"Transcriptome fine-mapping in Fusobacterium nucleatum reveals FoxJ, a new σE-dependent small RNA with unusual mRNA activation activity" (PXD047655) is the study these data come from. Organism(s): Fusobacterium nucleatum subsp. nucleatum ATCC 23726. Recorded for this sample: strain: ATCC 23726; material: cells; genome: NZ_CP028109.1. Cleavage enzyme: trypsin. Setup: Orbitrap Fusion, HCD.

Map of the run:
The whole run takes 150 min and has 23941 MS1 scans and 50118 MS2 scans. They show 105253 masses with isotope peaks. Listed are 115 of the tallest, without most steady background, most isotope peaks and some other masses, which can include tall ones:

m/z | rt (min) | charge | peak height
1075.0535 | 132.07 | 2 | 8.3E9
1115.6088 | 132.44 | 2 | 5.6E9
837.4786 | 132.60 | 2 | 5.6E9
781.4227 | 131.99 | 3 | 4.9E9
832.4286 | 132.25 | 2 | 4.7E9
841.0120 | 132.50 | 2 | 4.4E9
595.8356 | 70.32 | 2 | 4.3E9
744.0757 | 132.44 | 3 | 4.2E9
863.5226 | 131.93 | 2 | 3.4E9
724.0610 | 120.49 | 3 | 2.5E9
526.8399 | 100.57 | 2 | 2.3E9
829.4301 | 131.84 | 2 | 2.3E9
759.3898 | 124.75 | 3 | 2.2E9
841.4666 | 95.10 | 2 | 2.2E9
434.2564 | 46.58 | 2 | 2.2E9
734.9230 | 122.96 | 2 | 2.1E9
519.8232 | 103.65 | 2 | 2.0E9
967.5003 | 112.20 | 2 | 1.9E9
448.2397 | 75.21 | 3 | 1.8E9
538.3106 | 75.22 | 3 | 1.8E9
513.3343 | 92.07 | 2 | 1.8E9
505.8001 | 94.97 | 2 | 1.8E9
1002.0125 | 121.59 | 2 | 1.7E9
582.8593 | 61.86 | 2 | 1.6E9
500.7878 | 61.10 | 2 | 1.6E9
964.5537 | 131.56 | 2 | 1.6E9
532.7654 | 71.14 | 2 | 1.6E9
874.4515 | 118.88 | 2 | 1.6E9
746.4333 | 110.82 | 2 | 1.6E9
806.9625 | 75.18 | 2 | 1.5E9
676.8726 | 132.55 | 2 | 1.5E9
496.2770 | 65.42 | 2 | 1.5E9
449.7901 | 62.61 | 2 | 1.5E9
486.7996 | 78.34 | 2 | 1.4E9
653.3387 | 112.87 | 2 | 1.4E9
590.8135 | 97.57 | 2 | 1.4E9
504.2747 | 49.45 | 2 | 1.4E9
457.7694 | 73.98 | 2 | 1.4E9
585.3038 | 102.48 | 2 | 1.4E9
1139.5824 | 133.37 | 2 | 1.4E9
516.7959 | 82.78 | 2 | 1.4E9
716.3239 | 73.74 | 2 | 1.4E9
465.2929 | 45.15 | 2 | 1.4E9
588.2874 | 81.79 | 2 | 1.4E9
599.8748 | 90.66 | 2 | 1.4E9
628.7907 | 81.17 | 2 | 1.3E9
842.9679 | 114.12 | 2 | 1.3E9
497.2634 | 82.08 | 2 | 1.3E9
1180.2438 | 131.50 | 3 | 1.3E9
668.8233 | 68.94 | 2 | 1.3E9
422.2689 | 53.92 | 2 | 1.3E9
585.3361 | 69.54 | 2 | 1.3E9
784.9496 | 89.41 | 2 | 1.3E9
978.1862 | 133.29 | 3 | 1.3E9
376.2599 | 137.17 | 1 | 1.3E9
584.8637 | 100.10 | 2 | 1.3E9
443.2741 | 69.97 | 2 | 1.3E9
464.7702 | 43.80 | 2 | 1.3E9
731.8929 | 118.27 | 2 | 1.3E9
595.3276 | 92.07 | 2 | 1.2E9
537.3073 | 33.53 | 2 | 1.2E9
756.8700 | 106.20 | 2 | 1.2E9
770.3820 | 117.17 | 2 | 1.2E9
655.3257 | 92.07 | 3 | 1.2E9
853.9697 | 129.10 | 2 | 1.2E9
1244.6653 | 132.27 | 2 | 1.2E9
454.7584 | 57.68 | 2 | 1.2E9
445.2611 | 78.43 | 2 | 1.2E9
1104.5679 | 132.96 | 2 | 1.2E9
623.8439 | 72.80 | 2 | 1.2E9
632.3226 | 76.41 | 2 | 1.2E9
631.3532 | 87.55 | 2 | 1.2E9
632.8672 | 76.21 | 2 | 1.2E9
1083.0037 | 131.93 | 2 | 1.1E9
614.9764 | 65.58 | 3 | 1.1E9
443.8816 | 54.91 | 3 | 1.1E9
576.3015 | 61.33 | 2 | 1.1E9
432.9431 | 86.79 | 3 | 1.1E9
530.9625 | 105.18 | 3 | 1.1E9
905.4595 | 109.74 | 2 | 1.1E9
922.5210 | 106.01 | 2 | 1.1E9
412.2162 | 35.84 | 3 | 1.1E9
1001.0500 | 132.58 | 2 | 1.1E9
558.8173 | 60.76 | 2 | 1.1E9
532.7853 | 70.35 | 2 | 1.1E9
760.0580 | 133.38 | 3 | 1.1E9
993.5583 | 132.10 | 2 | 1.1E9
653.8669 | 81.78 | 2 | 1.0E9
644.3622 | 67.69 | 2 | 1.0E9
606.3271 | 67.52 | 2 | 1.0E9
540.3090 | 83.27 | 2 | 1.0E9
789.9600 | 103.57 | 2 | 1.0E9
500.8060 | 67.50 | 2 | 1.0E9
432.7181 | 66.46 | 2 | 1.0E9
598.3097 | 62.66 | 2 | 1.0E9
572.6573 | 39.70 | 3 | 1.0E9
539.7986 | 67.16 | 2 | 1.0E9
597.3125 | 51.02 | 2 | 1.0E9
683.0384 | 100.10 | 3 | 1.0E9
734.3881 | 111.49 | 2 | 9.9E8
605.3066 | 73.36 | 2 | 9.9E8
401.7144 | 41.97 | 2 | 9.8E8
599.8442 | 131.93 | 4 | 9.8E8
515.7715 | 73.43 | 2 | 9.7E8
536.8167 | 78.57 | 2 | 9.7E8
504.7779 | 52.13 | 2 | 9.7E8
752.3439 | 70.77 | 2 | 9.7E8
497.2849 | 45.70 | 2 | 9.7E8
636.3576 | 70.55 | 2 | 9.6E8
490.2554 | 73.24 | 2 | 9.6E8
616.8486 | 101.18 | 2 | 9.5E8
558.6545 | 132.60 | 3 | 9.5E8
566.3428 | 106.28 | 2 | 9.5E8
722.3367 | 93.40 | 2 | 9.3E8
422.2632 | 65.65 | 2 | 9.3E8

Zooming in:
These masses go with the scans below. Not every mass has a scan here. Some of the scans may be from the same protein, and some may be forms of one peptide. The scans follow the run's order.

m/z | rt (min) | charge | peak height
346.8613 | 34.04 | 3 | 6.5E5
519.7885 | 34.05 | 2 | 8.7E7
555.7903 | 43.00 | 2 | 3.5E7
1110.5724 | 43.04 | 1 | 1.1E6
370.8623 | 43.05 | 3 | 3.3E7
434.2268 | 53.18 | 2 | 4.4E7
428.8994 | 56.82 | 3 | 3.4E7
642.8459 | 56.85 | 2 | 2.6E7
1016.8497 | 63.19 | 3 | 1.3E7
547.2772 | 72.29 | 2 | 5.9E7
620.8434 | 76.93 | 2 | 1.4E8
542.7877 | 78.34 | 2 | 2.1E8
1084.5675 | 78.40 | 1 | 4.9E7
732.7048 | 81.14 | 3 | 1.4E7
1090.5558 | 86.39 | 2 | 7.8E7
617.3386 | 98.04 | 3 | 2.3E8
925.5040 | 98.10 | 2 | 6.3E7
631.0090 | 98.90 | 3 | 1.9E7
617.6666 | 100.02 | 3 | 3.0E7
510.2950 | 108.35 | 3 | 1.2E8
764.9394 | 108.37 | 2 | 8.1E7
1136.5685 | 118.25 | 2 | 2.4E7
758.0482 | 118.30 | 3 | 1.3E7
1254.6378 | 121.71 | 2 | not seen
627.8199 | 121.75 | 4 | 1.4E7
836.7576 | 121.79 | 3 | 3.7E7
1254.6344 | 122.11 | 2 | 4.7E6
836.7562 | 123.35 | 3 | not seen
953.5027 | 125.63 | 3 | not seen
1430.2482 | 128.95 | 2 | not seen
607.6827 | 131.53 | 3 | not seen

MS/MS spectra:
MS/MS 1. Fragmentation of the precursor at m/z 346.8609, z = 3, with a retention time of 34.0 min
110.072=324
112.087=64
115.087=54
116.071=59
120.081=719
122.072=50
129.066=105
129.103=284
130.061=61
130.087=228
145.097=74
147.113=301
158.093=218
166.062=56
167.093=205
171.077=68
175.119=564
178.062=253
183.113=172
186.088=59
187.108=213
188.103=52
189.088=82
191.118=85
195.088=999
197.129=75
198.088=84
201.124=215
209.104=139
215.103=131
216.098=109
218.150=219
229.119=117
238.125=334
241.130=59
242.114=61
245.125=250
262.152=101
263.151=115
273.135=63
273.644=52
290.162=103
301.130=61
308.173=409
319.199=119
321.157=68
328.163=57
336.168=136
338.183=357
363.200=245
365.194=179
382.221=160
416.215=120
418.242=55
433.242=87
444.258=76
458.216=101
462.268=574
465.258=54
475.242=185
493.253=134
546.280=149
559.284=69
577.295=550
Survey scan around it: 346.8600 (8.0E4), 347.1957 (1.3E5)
Best match: GHLGQINTAK
Confidence: confident
Assignments: 110.072 = imm H | 129.103 = y1-H2O | 130.087 = y1-NH3 | 147.113 = y1 | 167.093 = a2 | 195.088 = b2 | 201.124 = y2-NH3 | 218.150 = y2 | 238.125 = b5-H2O++ | 290.162 = b3-H2O | 308.173 = b3 | 319.199 = y3 | 365.194 = b4 | 416.215 = y4-NH3 | 433.242 = y4 | 465.258 = a5 | 475.242 = b5-H2O | 493.253 = b5

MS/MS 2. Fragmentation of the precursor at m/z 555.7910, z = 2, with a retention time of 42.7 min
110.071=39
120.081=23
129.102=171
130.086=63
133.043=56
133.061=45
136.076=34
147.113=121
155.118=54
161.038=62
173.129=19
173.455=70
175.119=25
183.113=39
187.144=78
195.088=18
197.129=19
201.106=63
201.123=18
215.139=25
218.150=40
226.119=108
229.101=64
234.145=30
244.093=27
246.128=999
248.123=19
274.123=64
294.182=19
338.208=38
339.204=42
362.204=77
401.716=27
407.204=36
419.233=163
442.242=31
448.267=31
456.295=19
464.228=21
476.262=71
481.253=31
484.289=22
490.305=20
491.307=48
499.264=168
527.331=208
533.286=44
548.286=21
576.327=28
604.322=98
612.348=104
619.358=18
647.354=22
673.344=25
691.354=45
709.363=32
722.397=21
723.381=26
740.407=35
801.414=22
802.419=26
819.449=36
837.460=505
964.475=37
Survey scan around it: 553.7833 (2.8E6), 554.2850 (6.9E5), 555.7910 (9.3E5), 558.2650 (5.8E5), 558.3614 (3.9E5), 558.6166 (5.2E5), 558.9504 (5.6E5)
Best match: C[Carbamidomethyl]IPQIHGASK
Confidence: confident
Assignments: 110.071 = imm H | 129.102 = y1-H2O | 130.086 = y1-NH3 | 133.043 = a1 | 147.113 = y1 | 195.088 = int(HG) | 226.119 = int(PQ) | 234.145 = y2 | 246.128 = a2 | 274.123 = b2 | 339.204 = int(IPQ) | 362.204 = y4 | 419.233 = y8++ | 476.262 = int(PQIH) | 481.253 = y5-H2O | 499.264 = y5 | 533.286 = int(PQIHG) | 604.322 = int(PQIHGA) | 612.348 = y6 | 722.397 = y7-H2O | 723.381 = y7-NH3 | 740.407 = y7 | 819.449 = y8-H2O | 837.460 = y8 | 964.475 = b9

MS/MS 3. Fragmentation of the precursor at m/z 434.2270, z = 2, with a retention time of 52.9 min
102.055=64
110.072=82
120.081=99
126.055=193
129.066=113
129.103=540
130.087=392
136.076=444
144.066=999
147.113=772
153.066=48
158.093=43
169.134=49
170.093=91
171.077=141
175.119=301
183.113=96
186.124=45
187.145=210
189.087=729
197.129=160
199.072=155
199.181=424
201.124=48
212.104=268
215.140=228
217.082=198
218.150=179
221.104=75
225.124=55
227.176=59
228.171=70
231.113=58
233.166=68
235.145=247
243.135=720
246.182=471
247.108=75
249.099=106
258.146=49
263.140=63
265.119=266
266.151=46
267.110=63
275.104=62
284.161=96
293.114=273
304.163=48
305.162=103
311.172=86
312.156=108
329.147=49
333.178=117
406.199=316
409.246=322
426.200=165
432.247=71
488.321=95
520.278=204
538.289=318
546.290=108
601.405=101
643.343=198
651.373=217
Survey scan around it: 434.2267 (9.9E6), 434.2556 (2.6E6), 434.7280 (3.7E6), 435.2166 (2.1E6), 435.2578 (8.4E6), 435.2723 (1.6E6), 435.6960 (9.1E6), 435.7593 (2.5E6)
Best match: DTLEYVK
Confidence: confident
Assignments: 102.055 = imm E | 129.103 = y1-H2O | 130.087 = y1-NH3 | 136.076 = imm Y | 147.113 = y1 | 189.087 = a2 | 199.072 = b2-H2O | 217.082 = b2 | 228.171 = y2-H2O | 246.182 = y2 | 312.156 = b3-H2O | 406.199 = int(LEY) | 409.246 = y3 | 520.278 = y4-H2O | 538.289 = y4 | 651.373 = y5

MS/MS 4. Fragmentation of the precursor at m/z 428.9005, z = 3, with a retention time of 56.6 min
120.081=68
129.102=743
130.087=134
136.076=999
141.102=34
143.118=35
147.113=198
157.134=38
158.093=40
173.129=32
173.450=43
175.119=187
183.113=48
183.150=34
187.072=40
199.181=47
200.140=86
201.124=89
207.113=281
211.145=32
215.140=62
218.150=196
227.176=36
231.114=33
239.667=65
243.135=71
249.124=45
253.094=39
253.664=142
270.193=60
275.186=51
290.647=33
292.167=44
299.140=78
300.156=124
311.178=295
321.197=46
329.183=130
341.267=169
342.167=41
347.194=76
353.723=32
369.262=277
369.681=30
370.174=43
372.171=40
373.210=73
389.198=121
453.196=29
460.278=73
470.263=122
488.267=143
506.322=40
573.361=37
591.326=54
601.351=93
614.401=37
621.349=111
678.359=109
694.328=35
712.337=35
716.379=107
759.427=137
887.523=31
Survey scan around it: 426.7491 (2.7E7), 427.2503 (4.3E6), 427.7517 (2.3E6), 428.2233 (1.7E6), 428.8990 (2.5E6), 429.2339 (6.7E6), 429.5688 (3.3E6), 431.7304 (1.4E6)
Best match: AYYKGELLEAK
Confidence: confident
Assignments: 129.102 = y1-H2O | 130.087 = y1-NH3 | 136.076 = imm Y | 147.113 = y1 | 200.140 = y2-H2O | 201.124 = y2-NH3 | 207.113 = a2 | 218.150 = y2 | 300.156 = int(GEL) | 329.183 = y3-H2O | 347.194 = y3 | 370.174 = a3 | 460.278 = y4 | 573.361 = y5 | 694.328 = b6-H2O | 712.337 = b6 | 759.427 = y7 | 887.523 = y8
Probably mixed in: RLVHDLVM[Oxidation]MR/3 at m/z 429.23, with 175.119 = y1 | 270.193 = b2 | 369.262 = b3 | 453.196 = y3 | 506.322 = b4 | 621.349 = b5

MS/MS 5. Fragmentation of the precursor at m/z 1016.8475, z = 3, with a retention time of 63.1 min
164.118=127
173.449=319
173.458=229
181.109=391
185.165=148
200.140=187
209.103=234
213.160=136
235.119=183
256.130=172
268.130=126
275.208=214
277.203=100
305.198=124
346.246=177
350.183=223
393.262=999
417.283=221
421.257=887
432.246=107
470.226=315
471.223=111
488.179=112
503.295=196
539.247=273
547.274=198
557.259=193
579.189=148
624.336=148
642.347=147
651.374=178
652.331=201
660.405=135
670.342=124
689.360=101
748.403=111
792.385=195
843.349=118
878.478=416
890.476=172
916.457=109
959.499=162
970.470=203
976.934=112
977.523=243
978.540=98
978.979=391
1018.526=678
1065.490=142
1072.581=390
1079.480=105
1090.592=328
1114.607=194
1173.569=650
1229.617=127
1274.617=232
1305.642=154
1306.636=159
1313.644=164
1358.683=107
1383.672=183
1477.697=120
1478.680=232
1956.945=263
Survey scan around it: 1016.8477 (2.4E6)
Best match: VLAHPASVDSIPTSANQEDHVSMGSVAAKK as its M+2 isotope
Confidence: fairly confident
Assignments: 185.165 = a2 | 213.160 = b2 | 256.130 = int(PAS) | 275.208 = y2 | 346.246 = y3 | 393.262 = a4 | 417.283 = y4 | 421.257 = b4 | 470.226 = int(PASVD) | 471.223 = int(PTSAN) | 557.259 = int(PASVDS) | 660.405 = y7 | 792.385 = y15-NH3++ | 878.478 = y9 | 890.476 = b9 | 959.499 = b10-H2O | 970.470 = y19-NH3++ | 978.979 = y19++ | 1072.581 = b11-H2O | 1090.592 = b11 | 1114.607 = y11 | 1306.636 = b26-H2O++ | 1313.644 = y26++ | 1358.683 = y13 | 1956.945 = y19

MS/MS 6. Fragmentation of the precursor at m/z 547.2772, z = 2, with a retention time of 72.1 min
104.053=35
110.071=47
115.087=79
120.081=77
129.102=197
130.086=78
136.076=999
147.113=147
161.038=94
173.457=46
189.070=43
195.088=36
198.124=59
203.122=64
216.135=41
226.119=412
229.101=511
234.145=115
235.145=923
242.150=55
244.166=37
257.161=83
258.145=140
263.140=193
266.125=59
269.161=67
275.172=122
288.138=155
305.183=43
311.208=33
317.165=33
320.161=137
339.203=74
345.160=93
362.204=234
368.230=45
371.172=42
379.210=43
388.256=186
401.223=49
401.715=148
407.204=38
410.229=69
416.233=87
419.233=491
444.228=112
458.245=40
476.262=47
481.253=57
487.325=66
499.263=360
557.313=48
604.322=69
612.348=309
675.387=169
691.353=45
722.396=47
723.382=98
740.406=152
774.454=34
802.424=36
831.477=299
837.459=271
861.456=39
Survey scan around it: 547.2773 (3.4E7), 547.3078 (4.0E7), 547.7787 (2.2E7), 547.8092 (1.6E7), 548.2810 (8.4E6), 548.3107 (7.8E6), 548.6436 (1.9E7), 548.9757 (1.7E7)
Against scan 2, this peptide measures about 17.03 Da lighter. The peaks in common include that scan's y1, y2, y4, y5, y6, y7, y8 and y8++.
Best match: C[Pyro-carbamidomethyl]IPQIHGASK
Confidence: leaning
Assignments: 110.071 = imm H | 129.102 = y1-H2O | 130.086 = y1-NH3 | 147.113 = y1 | 216.135 = y2-H2O | 229.101 = a2 | 234.145 = y2 | 266.125 = int(HGA) | 305.183 = y3 | 339.203 = int(IPQ) | 362.204 = y4 | 379.210 = int(QIH) | 410.229 = y8-H2O++ | 419.233 = y8++ | 476.262 = int(PQIH) | 481.253 = y5-H2O | 499.263 = y5 | 604.322 = int(PQIHGA) | 612.348 = y6 | 722.396 = y7-H2O | 723.382 = y7-NH3 | 740.406 = y7 | 837.459 = y8

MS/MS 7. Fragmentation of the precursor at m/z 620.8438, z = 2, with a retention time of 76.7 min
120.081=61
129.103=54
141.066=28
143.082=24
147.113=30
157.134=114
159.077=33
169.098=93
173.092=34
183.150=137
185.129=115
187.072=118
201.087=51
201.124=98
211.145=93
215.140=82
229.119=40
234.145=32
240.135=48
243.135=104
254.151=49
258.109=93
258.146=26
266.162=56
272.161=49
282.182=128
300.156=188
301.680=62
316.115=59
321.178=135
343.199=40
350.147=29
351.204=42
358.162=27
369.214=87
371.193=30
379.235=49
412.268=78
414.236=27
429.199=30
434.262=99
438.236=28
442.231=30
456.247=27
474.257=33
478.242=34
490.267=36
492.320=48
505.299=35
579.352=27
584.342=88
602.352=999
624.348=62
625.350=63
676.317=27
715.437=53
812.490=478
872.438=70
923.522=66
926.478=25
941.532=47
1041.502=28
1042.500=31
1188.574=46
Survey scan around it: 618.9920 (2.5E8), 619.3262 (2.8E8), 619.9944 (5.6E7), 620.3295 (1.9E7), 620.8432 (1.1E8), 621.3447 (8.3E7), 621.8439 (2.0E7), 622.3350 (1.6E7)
Best match: ADIEPIPALSSK
Confidence: confident
Assignments: 129.103 = y1-H2O | 147.113 = y1 | 157.134 = int(AL-CO) | 159.077 = a2 | 169.098 = int(PA) | 183.150 = int(PI-CO) | 185.129 = int(AL) | 187.072 = b2 | 201.124 = int(LS) | 211.145 = int(PI) | 215.140 = int(IE-CO) | 229.119 = int(DI) | 234.145 = y2 | 243.135 = int(IE) | 272.161 = a3 | 282.182 = int(IPA) | 300.156 = b3 | 301.680 = y6++ | 321.178 = y3 | 358.162 = int(DIE) | 369.214 = int(PALS) | 379.235 = int(PIPA) | 429.199 = b4 | 434.262 = y4 | 456.247 = int(PALSS) | 492.320 = int(PIPAL) | 505.299 = y5 | 579.352 = int(PIPALS) | 584.342 = y6-H2O | 602.352 = y6 | 715.437 = y7 | 812.490 = y8 | 923.522 = y9-H2O | 941.532 = y9

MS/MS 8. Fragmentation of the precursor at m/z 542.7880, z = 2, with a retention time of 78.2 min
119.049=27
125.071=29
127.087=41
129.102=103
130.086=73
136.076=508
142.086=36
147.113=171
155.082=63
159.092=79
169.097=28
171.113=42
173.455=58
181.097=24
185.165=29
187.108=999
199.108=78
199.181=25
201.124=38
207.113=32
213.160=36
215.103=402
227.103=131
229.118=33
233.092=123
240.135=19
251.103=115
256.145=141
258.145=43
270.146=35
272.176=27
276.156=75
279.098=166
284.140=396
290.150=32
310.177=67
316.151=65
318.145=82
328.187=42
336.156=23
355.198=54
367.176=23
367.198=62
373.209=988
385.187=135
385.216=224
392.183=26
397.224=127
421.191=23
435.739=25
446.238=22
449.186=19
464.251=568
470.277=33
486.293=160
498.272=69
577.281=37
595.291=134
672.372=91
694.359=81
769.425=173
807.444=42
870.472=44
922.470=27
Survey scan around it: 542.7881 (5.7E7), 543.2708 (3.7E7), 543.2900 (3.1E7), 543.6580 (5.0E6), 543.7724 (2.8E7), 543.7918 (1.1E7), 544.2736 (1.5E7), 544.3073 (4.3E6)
Best match: DVTPWIPEK
Confidence: confident
Assignments: 129.102 = y1-H2O | 130.086 = y1-NH3 | 147.113 = y1 | 159.092 = imm W | 171.113 = int(TP-CO) | 181.097 = int(TP-H2O) | 187.108 = a2 | 199.108 = int(TP) | 201.124 = int(VT) | 215.103 = b2 | 227.103 = int(PE) | 256.145 = int(PW-CO) | 258.145 = y2-H2O | 276.156 = y2 | 284.140 = int(PW) | 316.151 = b3 | 355.198 = y3-H2O | 367.176 = int(TPW-H2O) | 373.209 = y3 | 385.187 = int(TPW) | 385.216 = y6++ | 397.224 = int(PWI) | 435.739 = y7++ | 486.293 = y4 | 498.272 = int(TPWI) | 672.372 = y5 | 694.359 = b6-H2O | 769.425 = y6 | 870.472 = y7
Probably mixed in: YDIVMPGYK/2 at m/z 543.27, with 279.098 = b2 | 310.177 = y2 | 367.198 = y3 | 392.183 = b3 | 464.251 = y4 | 595.291 = y5 | 807.444 = y7 | 922.470 = y8

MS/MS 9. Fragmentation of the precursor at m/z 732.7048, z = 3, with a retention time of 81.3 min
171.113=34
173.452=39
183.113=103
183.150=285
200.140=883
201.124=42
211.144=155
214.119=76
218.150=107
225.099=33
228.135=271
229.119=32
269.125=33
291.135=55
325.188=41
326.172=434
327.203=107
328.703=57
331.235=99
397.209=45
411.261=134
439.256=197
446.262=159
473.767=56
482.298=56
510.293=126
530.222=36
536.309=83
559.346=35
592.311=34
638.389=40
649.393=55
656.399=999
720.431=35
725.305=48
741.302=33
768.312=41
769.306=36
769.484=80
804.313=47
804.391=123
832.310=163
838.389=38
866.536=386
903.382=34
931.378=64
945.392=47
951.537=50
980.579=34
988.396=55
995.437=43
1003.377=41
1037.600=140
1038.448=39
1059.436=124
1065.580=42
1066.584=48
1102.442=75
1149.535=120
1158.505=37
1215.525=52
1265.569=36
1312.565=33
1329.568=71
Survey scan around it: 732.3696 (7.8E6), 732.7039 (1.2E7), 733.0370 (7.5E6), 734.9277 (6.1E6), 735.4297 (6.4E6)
Best match: no reliable match

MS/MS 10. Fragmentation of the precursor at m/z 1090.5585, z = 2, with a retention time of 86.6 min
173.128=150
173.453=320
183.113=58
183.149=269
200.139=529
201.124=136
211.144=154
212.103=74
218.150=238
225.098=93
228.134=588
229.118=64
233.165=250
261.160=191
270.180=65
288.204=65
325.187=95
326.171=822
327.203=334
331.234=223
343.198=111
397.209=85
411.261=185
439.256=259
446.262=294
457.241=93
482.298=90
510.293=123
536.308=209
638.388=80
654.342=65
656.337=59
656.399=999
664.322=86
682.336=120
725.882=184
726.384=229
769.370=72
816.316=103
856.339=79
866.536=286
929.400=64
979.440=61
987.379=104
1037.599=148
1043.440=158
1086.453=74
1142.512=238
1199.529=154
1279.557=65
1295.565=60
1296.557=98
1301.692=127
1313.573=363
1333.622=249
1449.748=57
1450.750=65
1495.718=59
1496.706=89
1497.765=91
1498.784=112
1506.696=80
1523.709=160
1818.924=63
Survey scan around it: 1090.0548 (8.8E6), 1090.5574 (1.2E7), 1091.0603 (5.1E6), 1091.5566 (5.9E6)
Best match: no reliable match

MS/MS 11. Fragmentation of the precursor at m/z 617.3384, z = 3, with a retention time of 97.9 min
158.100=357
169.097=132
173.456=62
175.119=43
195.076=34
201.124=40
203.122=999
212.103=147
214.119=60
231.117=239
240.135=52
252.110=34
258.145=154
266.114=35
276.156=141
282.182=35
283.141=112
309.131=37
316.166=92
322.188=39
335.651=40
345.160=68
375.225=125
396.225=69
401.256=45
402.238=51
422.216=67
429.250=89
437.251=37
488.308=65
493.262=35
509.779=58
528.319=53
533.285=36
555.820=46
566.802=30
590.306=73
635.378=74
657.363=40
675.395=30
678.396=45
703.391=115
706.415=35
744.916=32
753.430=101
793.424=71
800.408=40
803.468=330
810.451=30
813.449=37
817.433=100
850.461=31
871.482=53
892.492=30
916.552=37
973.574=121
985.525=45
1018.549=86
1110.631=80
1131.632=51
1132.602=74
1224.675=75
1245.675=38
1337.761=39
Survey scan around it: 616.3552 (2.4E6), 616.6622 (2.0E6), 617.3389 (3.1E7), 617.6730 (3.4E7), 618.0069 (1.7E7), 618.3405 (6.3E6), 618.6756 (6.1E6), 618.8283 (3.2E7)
Best match: MVNPAINHGLPAFLVEK
Confidence: confident
Assignments: 169.097 = int(PA) | 203.122 = a2 | 212.103 = int(NP) | 214.119 = int(VN) | 231.117 = b2 | 252.110 = int(NH) | 258.145 = y2-H2O | 276.156 = y2 | 282.182 = int(PAI) | 283.141 = int(NPA) | 309.131 = int(NHG) | 316.166 = int(PAF) | 345.160 = b3 | 375.225 = y3 | 396.225 = int(NPAI) | 402.238 = y7++ | 422.216 = int(INHG) | 429.250 = int(LPAF) | 488.308 = y4 | 528.319 = int(PAFLV) | 533.285 = int(PAINH) | 555.820 = y10++ | 590.306 = int(PAINHG) | 635.378 = y5 | 657.363 = int(PAFLVE) | 706.415 = y6 | 744.916 = y14-NH3++ | 753.430 = y14++ | 803.468 = y7 | 810.451 = y15++ | 916.552 = y8 | 973.574 = y9 | 1110.631 = y10 | 1224.675 = y11 | 1337.761 = y12
Probably mixed in: FYEENC[Carbamidomethyl]LVDQIYVR/3 at m/z 616.63, with 175.119 = y1 | 437.251 = y3 | 678.396 = y5 | 793.424 = y6 | 892.492 = y7

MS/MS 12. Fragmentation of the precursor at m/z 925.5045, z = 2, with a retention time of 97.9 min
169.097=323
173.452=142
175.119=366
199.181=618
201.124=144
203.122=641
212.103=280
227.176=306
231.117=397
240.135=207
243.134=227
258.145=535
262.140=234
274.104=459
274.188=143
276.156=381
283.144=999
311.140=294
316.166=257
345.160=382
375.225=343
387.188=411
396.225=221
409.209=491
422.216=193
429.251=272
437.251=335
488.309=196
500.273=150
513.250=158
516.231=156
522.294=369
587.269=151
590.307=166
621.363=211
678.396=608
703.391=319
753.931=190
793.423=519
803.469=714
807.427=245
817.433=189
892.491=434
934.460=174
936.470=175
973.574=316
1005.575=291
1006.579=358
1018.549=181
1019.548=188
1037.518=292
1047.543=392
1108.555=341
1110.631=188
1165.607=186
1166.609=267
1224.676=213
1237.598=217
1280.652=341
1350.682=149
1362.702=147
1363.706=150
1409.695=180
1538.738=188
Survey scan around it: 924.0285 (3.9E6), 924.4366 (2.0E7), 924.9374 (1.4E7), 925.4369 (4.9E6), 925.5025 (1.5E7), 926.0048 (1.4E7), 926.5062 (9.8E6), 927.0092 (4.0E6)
The same neutral mass as scan 11, at another charge and at about the same time. The peaks in common include that scan's b3, y2, y3, y4, y7, y9, y10 and y11.
Best match: MVNPAINHGLPAFLVEK
Confidence: confident
Assignments: 203.122 = a2 | 231.117 = b2 | 258.145 = y2-H2O | 276.156 = y2 | 316.166 = int(PAF) | 345.160 = b3 | 375.225 = y3 | 396.225 = int(NPAI) | 422.216 = int(INHG) | 429.251 = int(LPAF) | 488.309 = y4 | 513.250 = b5 | 590.307 = int(PAINHG) | 803.469 = y7 | 934.460 = b9 | 973.574 = y9 | 1019.548 = a10 | 1047.543 = b10 | 1110.631 = y10 | 1224.676 = y11 | 1362.702 = b13 | 1363.706 = b13 iso1

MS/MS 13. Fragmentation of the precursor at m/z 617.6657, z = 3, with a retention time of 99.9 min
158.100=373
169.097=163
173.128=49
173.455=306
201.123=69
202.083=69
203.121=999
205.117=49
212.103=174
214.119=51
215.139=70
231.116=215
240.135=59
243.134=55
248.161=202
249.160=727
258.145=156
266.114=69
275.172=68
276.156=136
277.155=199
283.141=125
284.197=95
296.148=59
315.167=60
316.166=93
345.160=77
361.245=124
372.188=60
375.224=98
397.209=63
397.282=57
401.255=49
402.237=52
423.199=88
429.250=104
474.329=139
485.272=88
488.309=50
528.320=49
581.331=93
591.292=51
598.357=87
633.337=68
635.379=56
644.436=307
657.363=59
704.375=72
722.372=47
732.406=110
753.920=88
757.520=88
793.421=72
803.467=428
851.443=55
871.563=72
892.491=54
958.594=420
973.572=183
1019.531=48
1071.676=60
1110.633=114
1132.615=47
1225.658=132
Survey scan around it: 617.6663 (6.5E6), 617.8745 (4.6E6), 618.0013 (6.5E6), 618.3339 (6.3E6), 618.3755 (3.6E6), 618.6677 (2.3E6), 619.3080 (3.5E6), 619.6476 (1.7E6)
Relative to scan 12, this peptide measures about 0.98 Da heavier. The peaks in common include that scan's b2, b3, y2, y3, y4, y7, y9 and y10. Shifted by that mass: that scan's y11 to 1225.658.
Best match: MVNPAIN[Deamidated]HGLPAFLVEK
Confidence: confident
Assignments: 203.121 = a2 | 231.116 = b2 | 258.145 = y2-H2O | 276.156 = y2 | 283.141 = int(NPA) | 316.166 = int(PAF) | 345.160 = b3 | 375.224 = y3 | 397.209 = int(PAIN[Deamidated]) | 402.237 = y7++ | 423.199 = int(IN[Deamidated]HG) | 429.250 = int(LPAF) | 488.309 = y4 | 528.320 = int(PAFLV) | 591.292 = int(PAIN[Deamidated]HG) | 635.379 = y5 | 657.363 = int(PAFLVE) | 753.920 = y14++ | 803.467 = y7 | 973.572 = y9 | 1110.633 = y10 | 1225.658 = y11

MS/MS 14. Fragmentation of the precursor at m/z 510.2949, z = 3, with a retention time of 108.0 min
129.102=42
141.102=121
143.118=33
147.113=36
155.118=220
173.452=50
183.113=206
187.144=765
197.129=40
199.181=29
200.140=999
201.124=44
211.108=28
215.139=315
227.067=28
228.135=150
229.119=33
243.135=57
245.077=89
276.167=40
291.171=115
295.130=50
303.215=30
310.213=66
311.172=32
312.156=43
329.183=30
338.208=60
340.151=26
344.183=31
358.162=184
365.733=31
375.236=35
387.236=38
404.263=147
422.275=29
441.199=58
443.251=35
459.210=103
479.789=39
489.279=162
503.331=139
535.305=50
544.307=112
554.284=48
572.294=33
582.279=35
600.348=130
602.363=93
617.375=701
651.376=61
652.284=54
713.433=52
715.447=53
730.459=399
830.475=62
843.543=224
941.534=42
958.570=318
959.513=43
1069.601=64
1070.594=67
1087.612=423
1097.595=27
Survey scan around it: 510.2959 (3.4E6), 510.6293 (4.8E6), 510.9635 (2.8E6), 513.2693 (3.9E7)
Best match: NITLEDLINVTRK
Confidence: confident
Assignments: 129.102 = y1-H2O | 147.113 = y1 | 183.113 = int(VT-H2O) | 187.144 = int(IT-CO) | 197.129 = int(IT-H2O) | 200.140 = a2 | 201.124 = int(VT) | 211.108 = b2-NH3 | 215.139 = int(IT) | 227.067 = int(ED-H2O) | 228.135 = b2 | 229.119 = int(DL) | 243.135 = int(LE) | 245.077 = int(ED) | 303.215 = y2 | 311.172 = b3-H2O | 312.156 = b3-NH3 | 329.183 = b3 | 340.151 = int(LED-H2O) | 344.183 = int(TLE) | 358.162 = int(LED) | 365.733 = y6++ | 387.236 = y3-NH3 | 404.263 = y3 | 422.275 = y7++ | 459.210 = int(TLED) | 479.789 = y8++ | 503.331 = y4 | 535.305 = y9-H2O++ | 544.307 = y9++ | 554.284 = b5-NH3 | 600.348 = y5-NH3 | 617.375 = y5 | 651.376 = y11++ | 713.433 = y6-NH3 | 730.459 = y6 | 843.543 = y7 | 941.534 = y8-NH3 | 958.570 = y8 | 1069.601 = y9-H2O | 1070.594 = y9-NH3 | 1087.612 = y9

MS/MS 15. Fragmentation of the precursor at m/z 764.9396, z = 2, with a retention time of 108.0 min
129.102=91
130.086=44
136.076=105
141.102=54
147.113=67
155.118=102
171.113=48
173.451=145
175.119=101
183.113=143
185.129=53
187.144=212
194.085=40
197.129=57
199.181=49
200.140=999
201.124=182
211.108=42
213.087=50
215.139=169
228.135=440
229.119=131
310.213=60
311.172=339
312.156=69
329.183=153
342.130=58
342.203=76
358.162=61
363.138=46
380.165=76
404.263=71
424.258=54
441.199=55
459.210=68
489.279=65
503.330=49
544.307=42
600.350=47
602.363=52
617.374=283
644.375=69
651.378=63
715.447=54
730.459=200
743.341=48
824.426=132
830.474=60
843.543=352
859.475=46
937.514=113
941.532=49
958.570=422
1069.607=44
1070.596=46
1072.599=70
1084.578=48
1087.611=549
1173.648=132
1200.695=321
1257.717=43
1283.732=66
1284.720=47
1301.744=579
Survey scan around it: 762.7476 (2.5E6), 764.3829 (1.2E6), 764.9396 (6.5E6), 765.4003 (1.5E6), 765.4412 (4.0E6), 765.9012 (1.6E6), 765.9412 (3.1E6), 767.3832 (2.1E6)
Same neutral mass as scan 14, at another charge and at about the same time. Shared peaks include scan 14's y4, y5, y6, y7, y8, y9, y9++ and y11++.
Best match: NITLEDLINVTRK
Confidence: confident
Assignments: 129.102 = y1-H2O | 130.086 = y1-NH3 | 147.113 = y1 | 183.113 = int(VT-H2O) | 187.144 = int(IT-CO) | 197.129 = int(IT-H2O) | 200.140 = a2 | 201.124 = int(VT) | 211.108 = b2-NH3 | 215.139 = int(IT) | 228.135 = b2 | 229.119 = int(DL) | 311.172 = b3-H2O | 312.156 = b3-NH3 | 329.183 = b3 | 342.203 = int(DLI) | 358.162 = int(LED) | 404.263 = y3 | 424.258 = b4-H2O | 459.210 = int(TLED) | 503.330 = y4 | 544.307 = y9++ | 600.350 = y5-NH3 | 617.374 = y5 | 651.378 = y11++ | 730.459 = y6 | 843.543 = y7 | 958.570 = y8 | 1069.607 = y9-H2O | 1070.596 = y9-NH3 | 1087.611 = y9 | 1200.695 = y10 | 1283.732 = y11-H2O | 1284.720 = y11-NH3 | 1301.744 = y11

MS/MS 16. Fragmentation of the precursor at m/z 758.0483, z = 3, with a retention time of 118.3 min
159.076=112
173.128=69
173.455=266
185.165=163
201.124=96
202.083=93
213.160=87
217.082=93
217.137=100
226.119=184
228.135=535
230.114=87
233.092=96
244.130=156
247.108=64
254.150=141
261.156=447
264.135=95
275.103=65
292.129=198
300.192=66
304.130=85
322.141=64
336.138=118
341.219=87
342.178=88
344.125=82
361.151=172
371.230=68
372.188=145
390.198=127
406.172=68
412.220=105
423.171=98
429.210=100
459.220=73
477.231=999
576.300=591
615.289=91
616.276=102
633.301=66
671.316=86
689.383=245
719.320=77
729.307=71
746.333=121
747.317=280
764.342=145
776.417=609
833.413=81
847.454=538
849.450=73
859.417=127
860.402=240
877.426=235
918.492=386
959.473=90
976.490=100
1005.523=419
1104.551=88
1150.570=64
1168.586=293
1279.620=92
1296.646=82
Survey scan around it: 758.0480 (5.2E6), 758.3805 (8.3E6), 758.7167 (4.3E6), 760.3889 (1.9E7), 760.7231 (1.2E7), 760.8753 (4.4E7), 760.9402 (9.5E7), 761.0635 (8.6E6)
Best match: GGLNSGFMIVQYSAASLVSENK
Confidence: confident
Assignments: 159.076 = int(SA) | 173.128 = int(SL-CO) | 185.165 = int(IV-CO) | 201.124 = int(SL) | 202.083 = int(NS) | 213.160 = int(IV) | 217.082 = int(SE) | 228.135 = b3 | 230.114 = y4-H2O++ | 244.130 = y2-NH3 | 261.156 = y2 | 264.135 = int(QY-CO) | 292.129 = int(QY) | 300.192 = int(SLV) | 304.130 = int(YSA-H2O) | 322.141 = int(YSA) | 336.138 = int(GFM) | 341.219 = int(IVQ) | 342.178 = b4 | 371.230 = int(ASLV) | 372.188 = y3-H2O | 390.198 = y3 | 406.172 = int(NSGF) | 423.171 = int(SGFM) | 429.210 = b5 | 459.220 = y4-H2O | 477.231 = y4 | 576.300 = y5 | 615.289 = b7-H2O | 616.276 = b7-NH3 | 633.301 = b7 | 689.383 = y6 | 746.333 = b8-H2O | 747.317 = b8-NH3 | 764.342 = b8 | 776.417 = y7 | 847.454 = y8 | 859.417 = b9-H2O | 860.402 = b9-NH3 | 877.426 = b9 | 918.492 = y9 | 959.473 = b10-NH3 | 976.490 = b10 | 1005.523 = y10 | 1104.551 = b11 | 1150.570 = y11-H2O | 1168.586 = y11 | 1279.620 = y12-NH3 | 1296.646 = y12

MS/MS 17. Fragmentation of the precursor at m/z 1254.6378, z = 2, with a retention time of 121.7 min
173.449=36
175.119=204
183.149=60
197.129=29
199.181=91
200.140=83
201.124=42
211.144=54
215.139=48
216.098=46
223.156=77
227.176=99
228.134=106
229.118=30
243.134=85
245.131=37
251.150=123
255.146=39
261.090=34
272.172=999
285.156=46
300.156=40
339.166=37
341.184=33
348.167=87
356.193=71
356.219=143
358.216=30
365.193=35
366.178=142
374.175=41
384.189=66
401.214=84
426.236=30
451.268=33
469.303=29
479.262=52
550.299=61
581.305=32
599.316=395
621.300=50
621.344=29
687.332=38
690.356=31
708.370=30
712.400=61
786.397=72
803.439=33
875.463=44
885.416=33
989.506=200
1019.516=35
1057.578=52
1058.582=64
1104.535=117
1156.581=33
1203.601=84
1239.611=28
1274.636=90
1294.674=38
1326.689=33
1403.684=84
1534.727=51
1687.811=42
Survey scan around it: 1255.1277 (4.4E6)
Best match: HLDIAASLTMEGLHGIIDAYDPR
Confidence: confident
Assignments: 175.119 = y1 | 197.129 = int(LT-H2O) | 199.181 = int(II-CO) | 201.124 = int(SL) | 215.139 = int(LT) | 223.156 = a2 | 227.176 = int(II) | 229.118 = int(LD) | 251.150 = b2 | 255.146 = y2-NH3 | 261.090 = int(ME) | 272.172 = y2 | 300.156 = int(DIA) | 348.167 = b3-H2O | 365.193 = int(GLHG) | 366.178 = b3 | 451.268 = a4 | 479.262 = b4 | 550.299 = b5 | 621.300 = y5 | 690.356 = b7-H2O | 708.370 = b7 | 803.439 = b8-H2O | 1019.516 = y9 | 1156.581 = y10 | 1239.611 = b12 | 1326.689 = y12 | 1687.811 = y15

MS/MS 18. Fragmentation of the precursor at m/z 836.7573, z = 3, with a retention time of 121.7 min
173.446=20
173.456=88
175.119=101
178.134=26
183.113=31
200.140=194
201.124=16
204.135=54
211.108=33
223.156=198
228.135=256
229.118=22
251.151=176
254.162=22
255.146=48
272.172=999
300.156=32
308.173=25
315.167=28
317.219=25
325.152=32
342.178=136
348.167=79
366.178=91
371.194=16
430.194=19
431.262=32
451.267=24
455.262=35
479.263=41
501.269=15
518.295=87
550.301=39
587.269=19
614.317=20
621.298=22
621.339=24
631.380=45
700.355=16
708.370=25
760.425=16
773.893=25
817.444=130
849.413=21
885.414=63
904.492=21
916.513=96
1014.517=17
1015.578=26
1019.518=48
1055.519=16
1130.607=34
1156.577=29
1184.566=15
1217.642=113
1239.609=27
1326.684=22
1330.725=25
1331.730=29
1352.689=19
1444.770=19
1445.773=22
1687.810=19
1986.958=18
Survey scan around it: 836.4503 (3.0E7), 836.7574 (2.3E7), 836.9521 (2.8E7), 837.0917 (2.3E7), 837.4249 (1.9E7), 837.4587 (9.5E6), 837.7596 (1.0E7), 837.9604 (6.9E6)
Same neutral mass as scan 17, at another charge and at about the same time. Recurring here: that scan's b12, y1, y2, y5, y9, y10, y12 and y15.
Best match: HLDIAASLTMEGLHGIIDAYDPR
Confidence: confident
Assignments: 175.119 = y1 | 183.113 = int(SL-H2O) | 201.124 = int(SL) | 223.156 = a2 | 229.118 = int(LD) | 251.151 = b2 | 254.162 = y2-H2O | 255.146 = y2-NH3 | 272.172 = y2 | 300.156 = int(DIA) | 308.173 = int(GLH) | 348.167 = b3-H2O | 366.178 = b3 | 371.194 = int(DIAA) | 451.267 = a4 | 479.263 = b4 | 550.301 = b5 | 621.298 = y5 | 621.339 = b6 | 708.370 = b7 | 773.893 = b15++ | 849.413 = y7 | 904.492 = b9-H2O | 1019.518 = y9 | 1156.577 = y10 | 1239.609 = b12 | 1326.684 = y12 | 1352.689 = b13 | 1687.810 = y15
Probably mixed in: NLNISDVVGEISNIGK/2 at m/z 836.45, with 204.135 = y2 | 228.135 = b2 | 317.219 = y3 | 342.178 = b3 | 431.262 = y4 | 455.262 = b4 | 518.295 = y5 | 631.380 = y6 | 760.425 = y7 | 817.444 = y8 | 916.513 = y9 | 1015.578 = y10 | 1130.607 = y11 | 1217.642 = y12 | 1330.725 = y13 | 1444.770 = y14

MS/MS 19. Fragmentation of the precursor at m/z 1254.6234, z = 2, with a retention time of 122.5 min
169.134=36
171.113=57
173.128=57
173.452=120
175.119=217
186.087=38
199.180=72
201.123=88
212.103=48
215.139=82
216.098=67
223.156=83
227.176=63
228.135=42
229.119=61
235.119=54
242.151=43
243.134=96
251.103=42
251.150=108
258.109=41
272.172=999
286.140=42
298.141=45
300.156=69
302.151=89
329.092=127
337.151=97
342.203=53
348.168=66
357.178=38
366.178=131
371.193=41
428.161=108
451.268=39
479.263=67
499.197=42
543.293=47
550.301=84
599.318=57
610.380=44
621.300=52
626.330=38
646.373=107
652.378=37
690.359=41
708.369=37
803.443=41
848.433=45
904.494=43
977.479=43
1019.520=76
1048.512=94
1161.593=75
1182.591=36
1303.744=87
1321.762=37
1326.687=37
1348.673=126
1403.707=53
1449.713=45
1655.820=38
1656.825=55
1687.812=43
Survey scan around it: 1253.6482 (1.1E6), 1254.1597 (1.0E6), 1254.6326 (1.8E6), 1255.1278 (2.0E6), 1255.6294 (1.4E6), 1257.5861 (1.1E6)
Same neutral mass as scan 18, at another charge. Shared peaks include scan 18's b5, b7, y1, y2, y5, y9, y12 and y15.
Best match: HLDIAASLTMEGLHGIIDAYDPR
Confidence: fairly confident
Assignments: 171.113 = int(GL) | 173.128 = int(SL-CO) | 175.119 = y1 | 199.180 = int(II-CO) | 201.123 = int(SL) | 215.139 = int(LT) | 223.156 = a2 | 227.176 = int(II) | 229.119 = int(LD) | 251.150 = b2 | 272.172 = y2 | 300.156 = int(DIA) | 342.203 = int(LDI) | 348.168 = b3-H2O | 366.178 = b3 | 371.193 = int(DIAA) | 451.268 = a4 | 479.263 = b4 | 550.301 = b5 | 621.300 = y5 | 626.330 = y11-H2O++ | 690.359 = b7-H2O | 708.369 = b7 | 803.443 = b8-H2O | 904.494 = b9-H2O | 1019.520 = y9 | 1182.591 = b11 | 1326.687 = y12 | 1687.812 = y15

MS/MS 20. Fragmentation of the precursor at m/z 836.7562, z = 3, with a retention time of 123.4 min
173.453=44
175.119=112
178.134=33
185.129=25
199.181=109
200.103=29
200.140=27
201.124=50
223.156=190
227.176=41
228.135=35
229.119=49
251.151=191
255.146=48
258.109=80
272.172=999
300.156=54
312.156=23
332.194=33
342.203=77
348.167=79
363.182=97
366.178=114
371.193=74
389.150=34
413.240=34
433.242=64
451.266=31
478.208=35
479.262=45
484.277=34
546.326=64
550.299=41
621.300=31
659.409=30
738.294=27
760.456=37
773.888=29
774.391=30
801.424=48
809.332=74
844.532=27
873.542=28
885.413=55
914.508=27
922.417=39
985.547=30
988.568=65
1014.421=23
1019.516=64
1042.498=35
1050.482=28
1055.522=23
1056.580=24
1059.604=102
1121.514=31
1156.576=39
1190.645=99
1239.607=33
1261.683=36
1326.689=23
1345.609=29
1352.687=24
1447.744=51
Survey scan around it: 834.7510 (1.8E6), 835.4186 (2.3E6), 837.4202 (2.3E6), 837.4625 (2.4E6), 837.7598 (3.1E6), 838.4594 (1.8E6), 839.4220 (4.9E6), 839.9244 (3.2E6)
The same precursor as scan 18, but 2 min later. The peaks in common include scan 18's b13, b15++, y1, y2, y5, y9, y10 and y12.
Best match: HLDIAASLTMEGLHGIIDAYDPR
Confidence: confident
Assignments: 175.119 = y1 | 185.129 = int(IA) | 199.181 = int(II-CO) | 201.124 = int(SL) | 223.156 = a2 | 227.176 = int(II) | 229.119 = int(LD) | 251.151 = b2 | 255.146 = y2-NH3 | 272.172 = y2 | 300.156 = int(DIA) | 342.203 = int(LDI) | 348.167 = b3-H2O | 366.178 = b3 | 371.193 = int(DIAA) | 413.240 = int(LDIA) | 451.266 = a4 | 479.262 = b4 | 550.299 = b5 | 621.300 = y5 | 773.888 = b15++ | 774.391 = b15++ iso1 | 1019.516 = y9 | 1156.576 = y10 | 1239.607 = b12 | 1326.689 = y12 | 1352.687 = b13

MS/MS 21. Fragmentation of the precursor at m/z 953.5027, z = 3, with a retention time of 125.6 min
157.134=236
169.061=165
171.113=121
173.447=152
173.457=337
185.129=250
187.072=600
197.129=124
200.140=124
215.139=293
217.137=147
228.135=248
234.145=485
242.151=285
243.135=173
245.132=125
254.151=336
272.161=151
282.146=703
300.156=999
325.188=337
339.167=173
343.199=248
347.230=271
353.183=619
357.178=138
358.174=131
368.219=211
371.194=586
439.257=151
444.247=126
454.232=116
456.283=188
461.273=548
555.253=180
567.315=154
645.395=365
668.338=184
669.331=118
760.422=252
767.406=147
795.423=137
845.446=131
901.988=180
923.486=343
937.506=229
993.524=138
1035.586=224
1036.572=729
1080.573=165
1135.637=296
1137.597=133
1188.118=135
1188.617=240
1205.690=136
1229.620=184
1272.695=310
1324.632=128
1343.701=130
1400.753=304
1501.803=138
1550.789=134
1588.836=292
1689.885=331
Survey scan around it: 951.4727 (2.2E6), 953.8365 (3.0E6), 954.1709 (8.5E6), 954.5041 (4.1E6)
Best match: EGLALTNGTQALTSTGAHVLYDAINLSK
Confidence: confident
Assignments: 157.134 = int(LA-CO) | 169.061 = b2-H2O | 171.113 = int(GL) | 185.129 = int(LA) | 187.072 = b2 | 197.129 = int(LT-H2O) | 200.140 = int(IN-CO) | 215.139 = int(LT) | 228.135 = int(IN) | 234.145 = y2 | 242.151 = int(GLA) | 272.161 = a3 | 282.146 = b3-H2O | 300.156 = b3 | 343.199 = a4 | 347.230 = y3 | 353.183 = b4-H2O | 358.174 = int(GTQA) | 371.194 = b4 | 444.247 = y4-NH3 | 461.273 = y4 | 567.315 = b6-H2O | 645.395 = y6 | 760.422 = y7 | 845.446 = y16++ | 901.988 = y17++ | 923.486 = y8 | 937.506 = y18++ | 1036.572 = y9 | 1080.573 = y21++ | 1135.637 = y10 | 1137.597 = y22++ | 1188.118 = y23++ | 1188.617 = y23++ iso1 | 1272.695 = y11 | 1400.753 = y13 | 1501.803 = y14 | 1588.836 = y15 | 1689.885 = y16

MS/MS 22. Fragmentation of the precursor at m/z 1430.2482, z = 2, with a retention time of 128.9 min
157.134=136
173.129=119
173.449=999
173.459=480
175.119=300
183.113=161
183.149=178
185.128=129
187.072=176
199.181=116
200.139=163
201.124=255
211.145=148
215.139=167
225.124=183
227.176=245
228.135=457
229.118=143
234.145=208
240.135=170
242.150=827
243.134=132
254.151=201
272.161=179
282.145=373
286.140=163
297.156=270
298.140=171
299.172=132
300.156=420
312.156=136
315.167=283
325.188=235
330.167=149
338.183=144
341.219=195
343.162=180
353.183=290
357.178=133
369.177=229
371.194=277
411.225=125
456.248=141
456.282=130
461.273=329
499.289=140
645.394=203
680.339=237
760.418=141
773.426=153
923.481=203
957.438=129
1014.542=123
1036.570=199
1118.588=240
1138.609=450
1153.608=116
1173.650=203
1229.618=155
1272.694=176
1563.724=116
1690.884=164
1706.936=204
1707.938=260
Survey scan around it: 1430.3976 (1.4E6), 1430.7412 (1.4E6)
Best match: EGLALTNGTQALTSTGAHVLYDAINLSK as its M+1 isotope
Confidence: tentative
Could also be: EGLALTN[Deamidated]GTQALTSTGAHVLYDAINLSK [doubtful]
The extra dalton could be deamidation or an isotope peak.
Assignments for the first candidate: 187.072 = b2 | 234.145 = y2 | 242.150 = int(GLA) | 272.161 = a3 | 282.145 = b3-H2O | 297.156 = int(NLS-H2O) | 299.172 = int(AIN) | 300.156 = b3 | 315.167 = int(NLS) | 341.219 = int(INL) | 353.183 = b4-H2O | 371.194 = b4 | 461.273 = y4 | 645.394 = y6 | 760.418 = y7 | 923.481 = y8 | 1036.570 = y9 | 1272.694 = y11

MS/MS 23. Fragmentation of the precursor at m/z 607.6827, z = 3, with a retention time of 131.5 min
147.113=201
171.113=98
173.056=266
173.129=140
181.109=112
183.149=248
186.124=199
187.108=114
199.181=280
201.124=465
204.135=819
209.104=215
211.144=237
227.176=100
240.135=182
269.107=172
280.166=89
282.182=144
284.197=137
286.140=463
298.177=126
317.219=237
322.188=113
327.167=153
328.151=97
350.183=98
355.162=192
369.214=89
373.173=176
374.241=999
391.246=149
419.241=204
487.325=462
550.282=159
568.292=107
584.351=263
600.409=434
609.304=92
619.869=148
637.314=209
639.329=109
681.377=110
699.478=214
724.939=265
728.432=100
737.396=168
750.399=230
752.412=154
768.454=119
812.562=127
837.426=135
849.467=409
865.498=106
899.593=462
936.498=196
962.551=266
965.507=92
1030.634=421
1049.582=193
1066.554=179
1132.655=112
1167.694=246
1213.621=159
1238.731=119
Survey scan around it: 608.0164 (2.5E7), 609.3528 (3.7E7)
Best match: GDLSPLAHMSLVLIGLGK
Confidence: confident
Assignments: 147.113 = y1 | 171.113 = int(IG) | 173.056 = b2 | 173.129 = int(LS-CO) | 181.109 = int(AH-CO) | 183.149 = int(PL-CO) | 186.124 = y2-H2O | 187.108 = y2-NH3 | 199.181 = int(LI-CO) | 201.124 = int(LS) | 204.135 = y2 | 209.104 = int(AH) | 211.144 = int(PL) | 227.176 = int(LI) | 269.107 = int(HM) | 280.166 = int(LSP-H2O) | 282.182 = int(PLA) | 284.197 = int(LIG) | 286.140 = b3 | 298.177 = int(LSP) | 317.219 = y3 | 322.188 = int(LAH) | 355.162 = b4-H2O | 369.214 = int(SPLA) | 373.173 = b4 | 374.241 = y4 | 419.241 = int(PLAH) | 487.325 = y5 | 550.282 = int(PLAHM) | 584.351 = y11++ | 600.409 = y6 | 619.869 = y12++ | 637.314 = int(PLAHMS) | 699.478 = y7 | 724.939 = y14++ | 768.454 = y15++ | 812.562 = y8 | 899.593 = y9 | 1030.634 = y10 | 1167.694 = y11 | 1238.731 = y12

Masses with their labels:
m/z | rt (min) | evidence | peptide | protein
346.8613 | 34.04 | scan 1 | GHLGQINTAK | hutH1
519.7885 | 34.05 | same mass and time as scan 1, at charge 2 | GHLGQINTAK | hutH1
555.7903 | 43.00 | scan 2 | C[Carbamidomethyl]IPQIHGASK | hutH1
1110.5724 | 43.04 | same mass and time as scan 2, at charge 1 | C[Carbamidomethyl]IPQIHGASK | hutH1
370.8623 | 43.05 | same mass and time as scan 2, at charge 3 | C[Carbamidomethyl]IPQIHGASK | hutH1
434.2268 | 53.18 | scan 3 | DTLEYVK | hutH1
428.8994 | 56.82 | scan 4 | AYYKGELLEAK | hutH1
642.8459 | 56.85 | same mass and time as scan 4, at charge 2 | AYYKGELLEAK | hutH1
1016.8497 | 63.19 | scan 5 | VLAHPASVDSIPTSANQEDHVSMGSVAAKK as its M+2 isotope | hutH1
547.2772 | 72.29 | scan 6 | C[Pyro-carbamidomethyl]IPQIHGASK (uncertain) | hutH1, if the peptide is right
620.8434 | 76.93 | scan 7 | ADIEPIPALSSK | hutH1
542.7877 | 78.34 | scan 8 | DVTPWIPEK | hutH1
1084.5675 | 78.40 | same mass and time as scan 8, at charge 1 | DVTPWIPEK | hutH1
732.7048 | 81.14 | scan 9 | unknown | -
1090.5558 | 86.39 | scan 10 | unknown | -
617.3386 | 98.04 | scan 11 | MVNPAINHGLPAFLVEK | a variant or close relative of hutH1
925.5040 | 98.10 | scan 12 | MVNPAINHGLPAFLVEK | a variant or close relative of hutH1
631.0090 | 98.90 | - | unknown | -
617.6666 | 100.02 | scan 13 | MVNPAIN[Deamidated]HGLPAFLVEK | a variant or close relative of hutH1
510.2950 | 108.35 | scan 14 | NITLEDLINVTRK | hutH1
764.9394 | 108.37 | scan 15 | NITLEDLINVTRK | hutH1
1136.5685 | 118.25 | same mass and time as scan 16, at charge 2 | GGLNSGFMIVQYSAASLVSENK | hutH1
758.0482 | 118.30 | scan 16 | GGLNSGFMIVQYSAASLVSENK | hutH1
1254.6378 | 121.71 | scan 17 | HLDIAASLTMEGLHGIIDAYDPR | hutH1
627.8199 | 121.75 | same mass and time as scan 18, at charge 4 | HLDIAASLTMEGLHGIIDAYDPR | hutH1
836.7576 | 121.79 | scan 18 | HLDIAASLTMEGLHGIIDAYDPR | hutH1
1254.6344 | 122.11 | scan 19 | HLDIAASLTMEGLHGIIDAYDPR | hutH1
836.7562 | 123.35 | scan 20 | HLDIAASLTMEGLHGIIDAYDPR | hutH1
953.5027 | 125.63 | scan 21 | EGLALTNGTQALTSTGAHVLYDAINLSK | hutH1
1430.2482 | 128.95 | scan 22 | EGLALTNGTQALTSTGAHVLYDAINLSK as its M+1 isotope (uncertain) | hutH1
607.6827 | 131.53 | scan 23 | GDLSPLAHMSLVLIGLGK | hutH1

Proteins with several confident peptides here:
- Scans 1, 2, 3, 4, 5, 7, 8, 11, 12, 13, 14, 15, 16, 17, 18, 19, 20, 21, 22 and 23: 13 peptides of Histidine ammonia-lyase 1 (hutH1, Q8RFC2) or of its close relatives. Scan 6 may belong here too.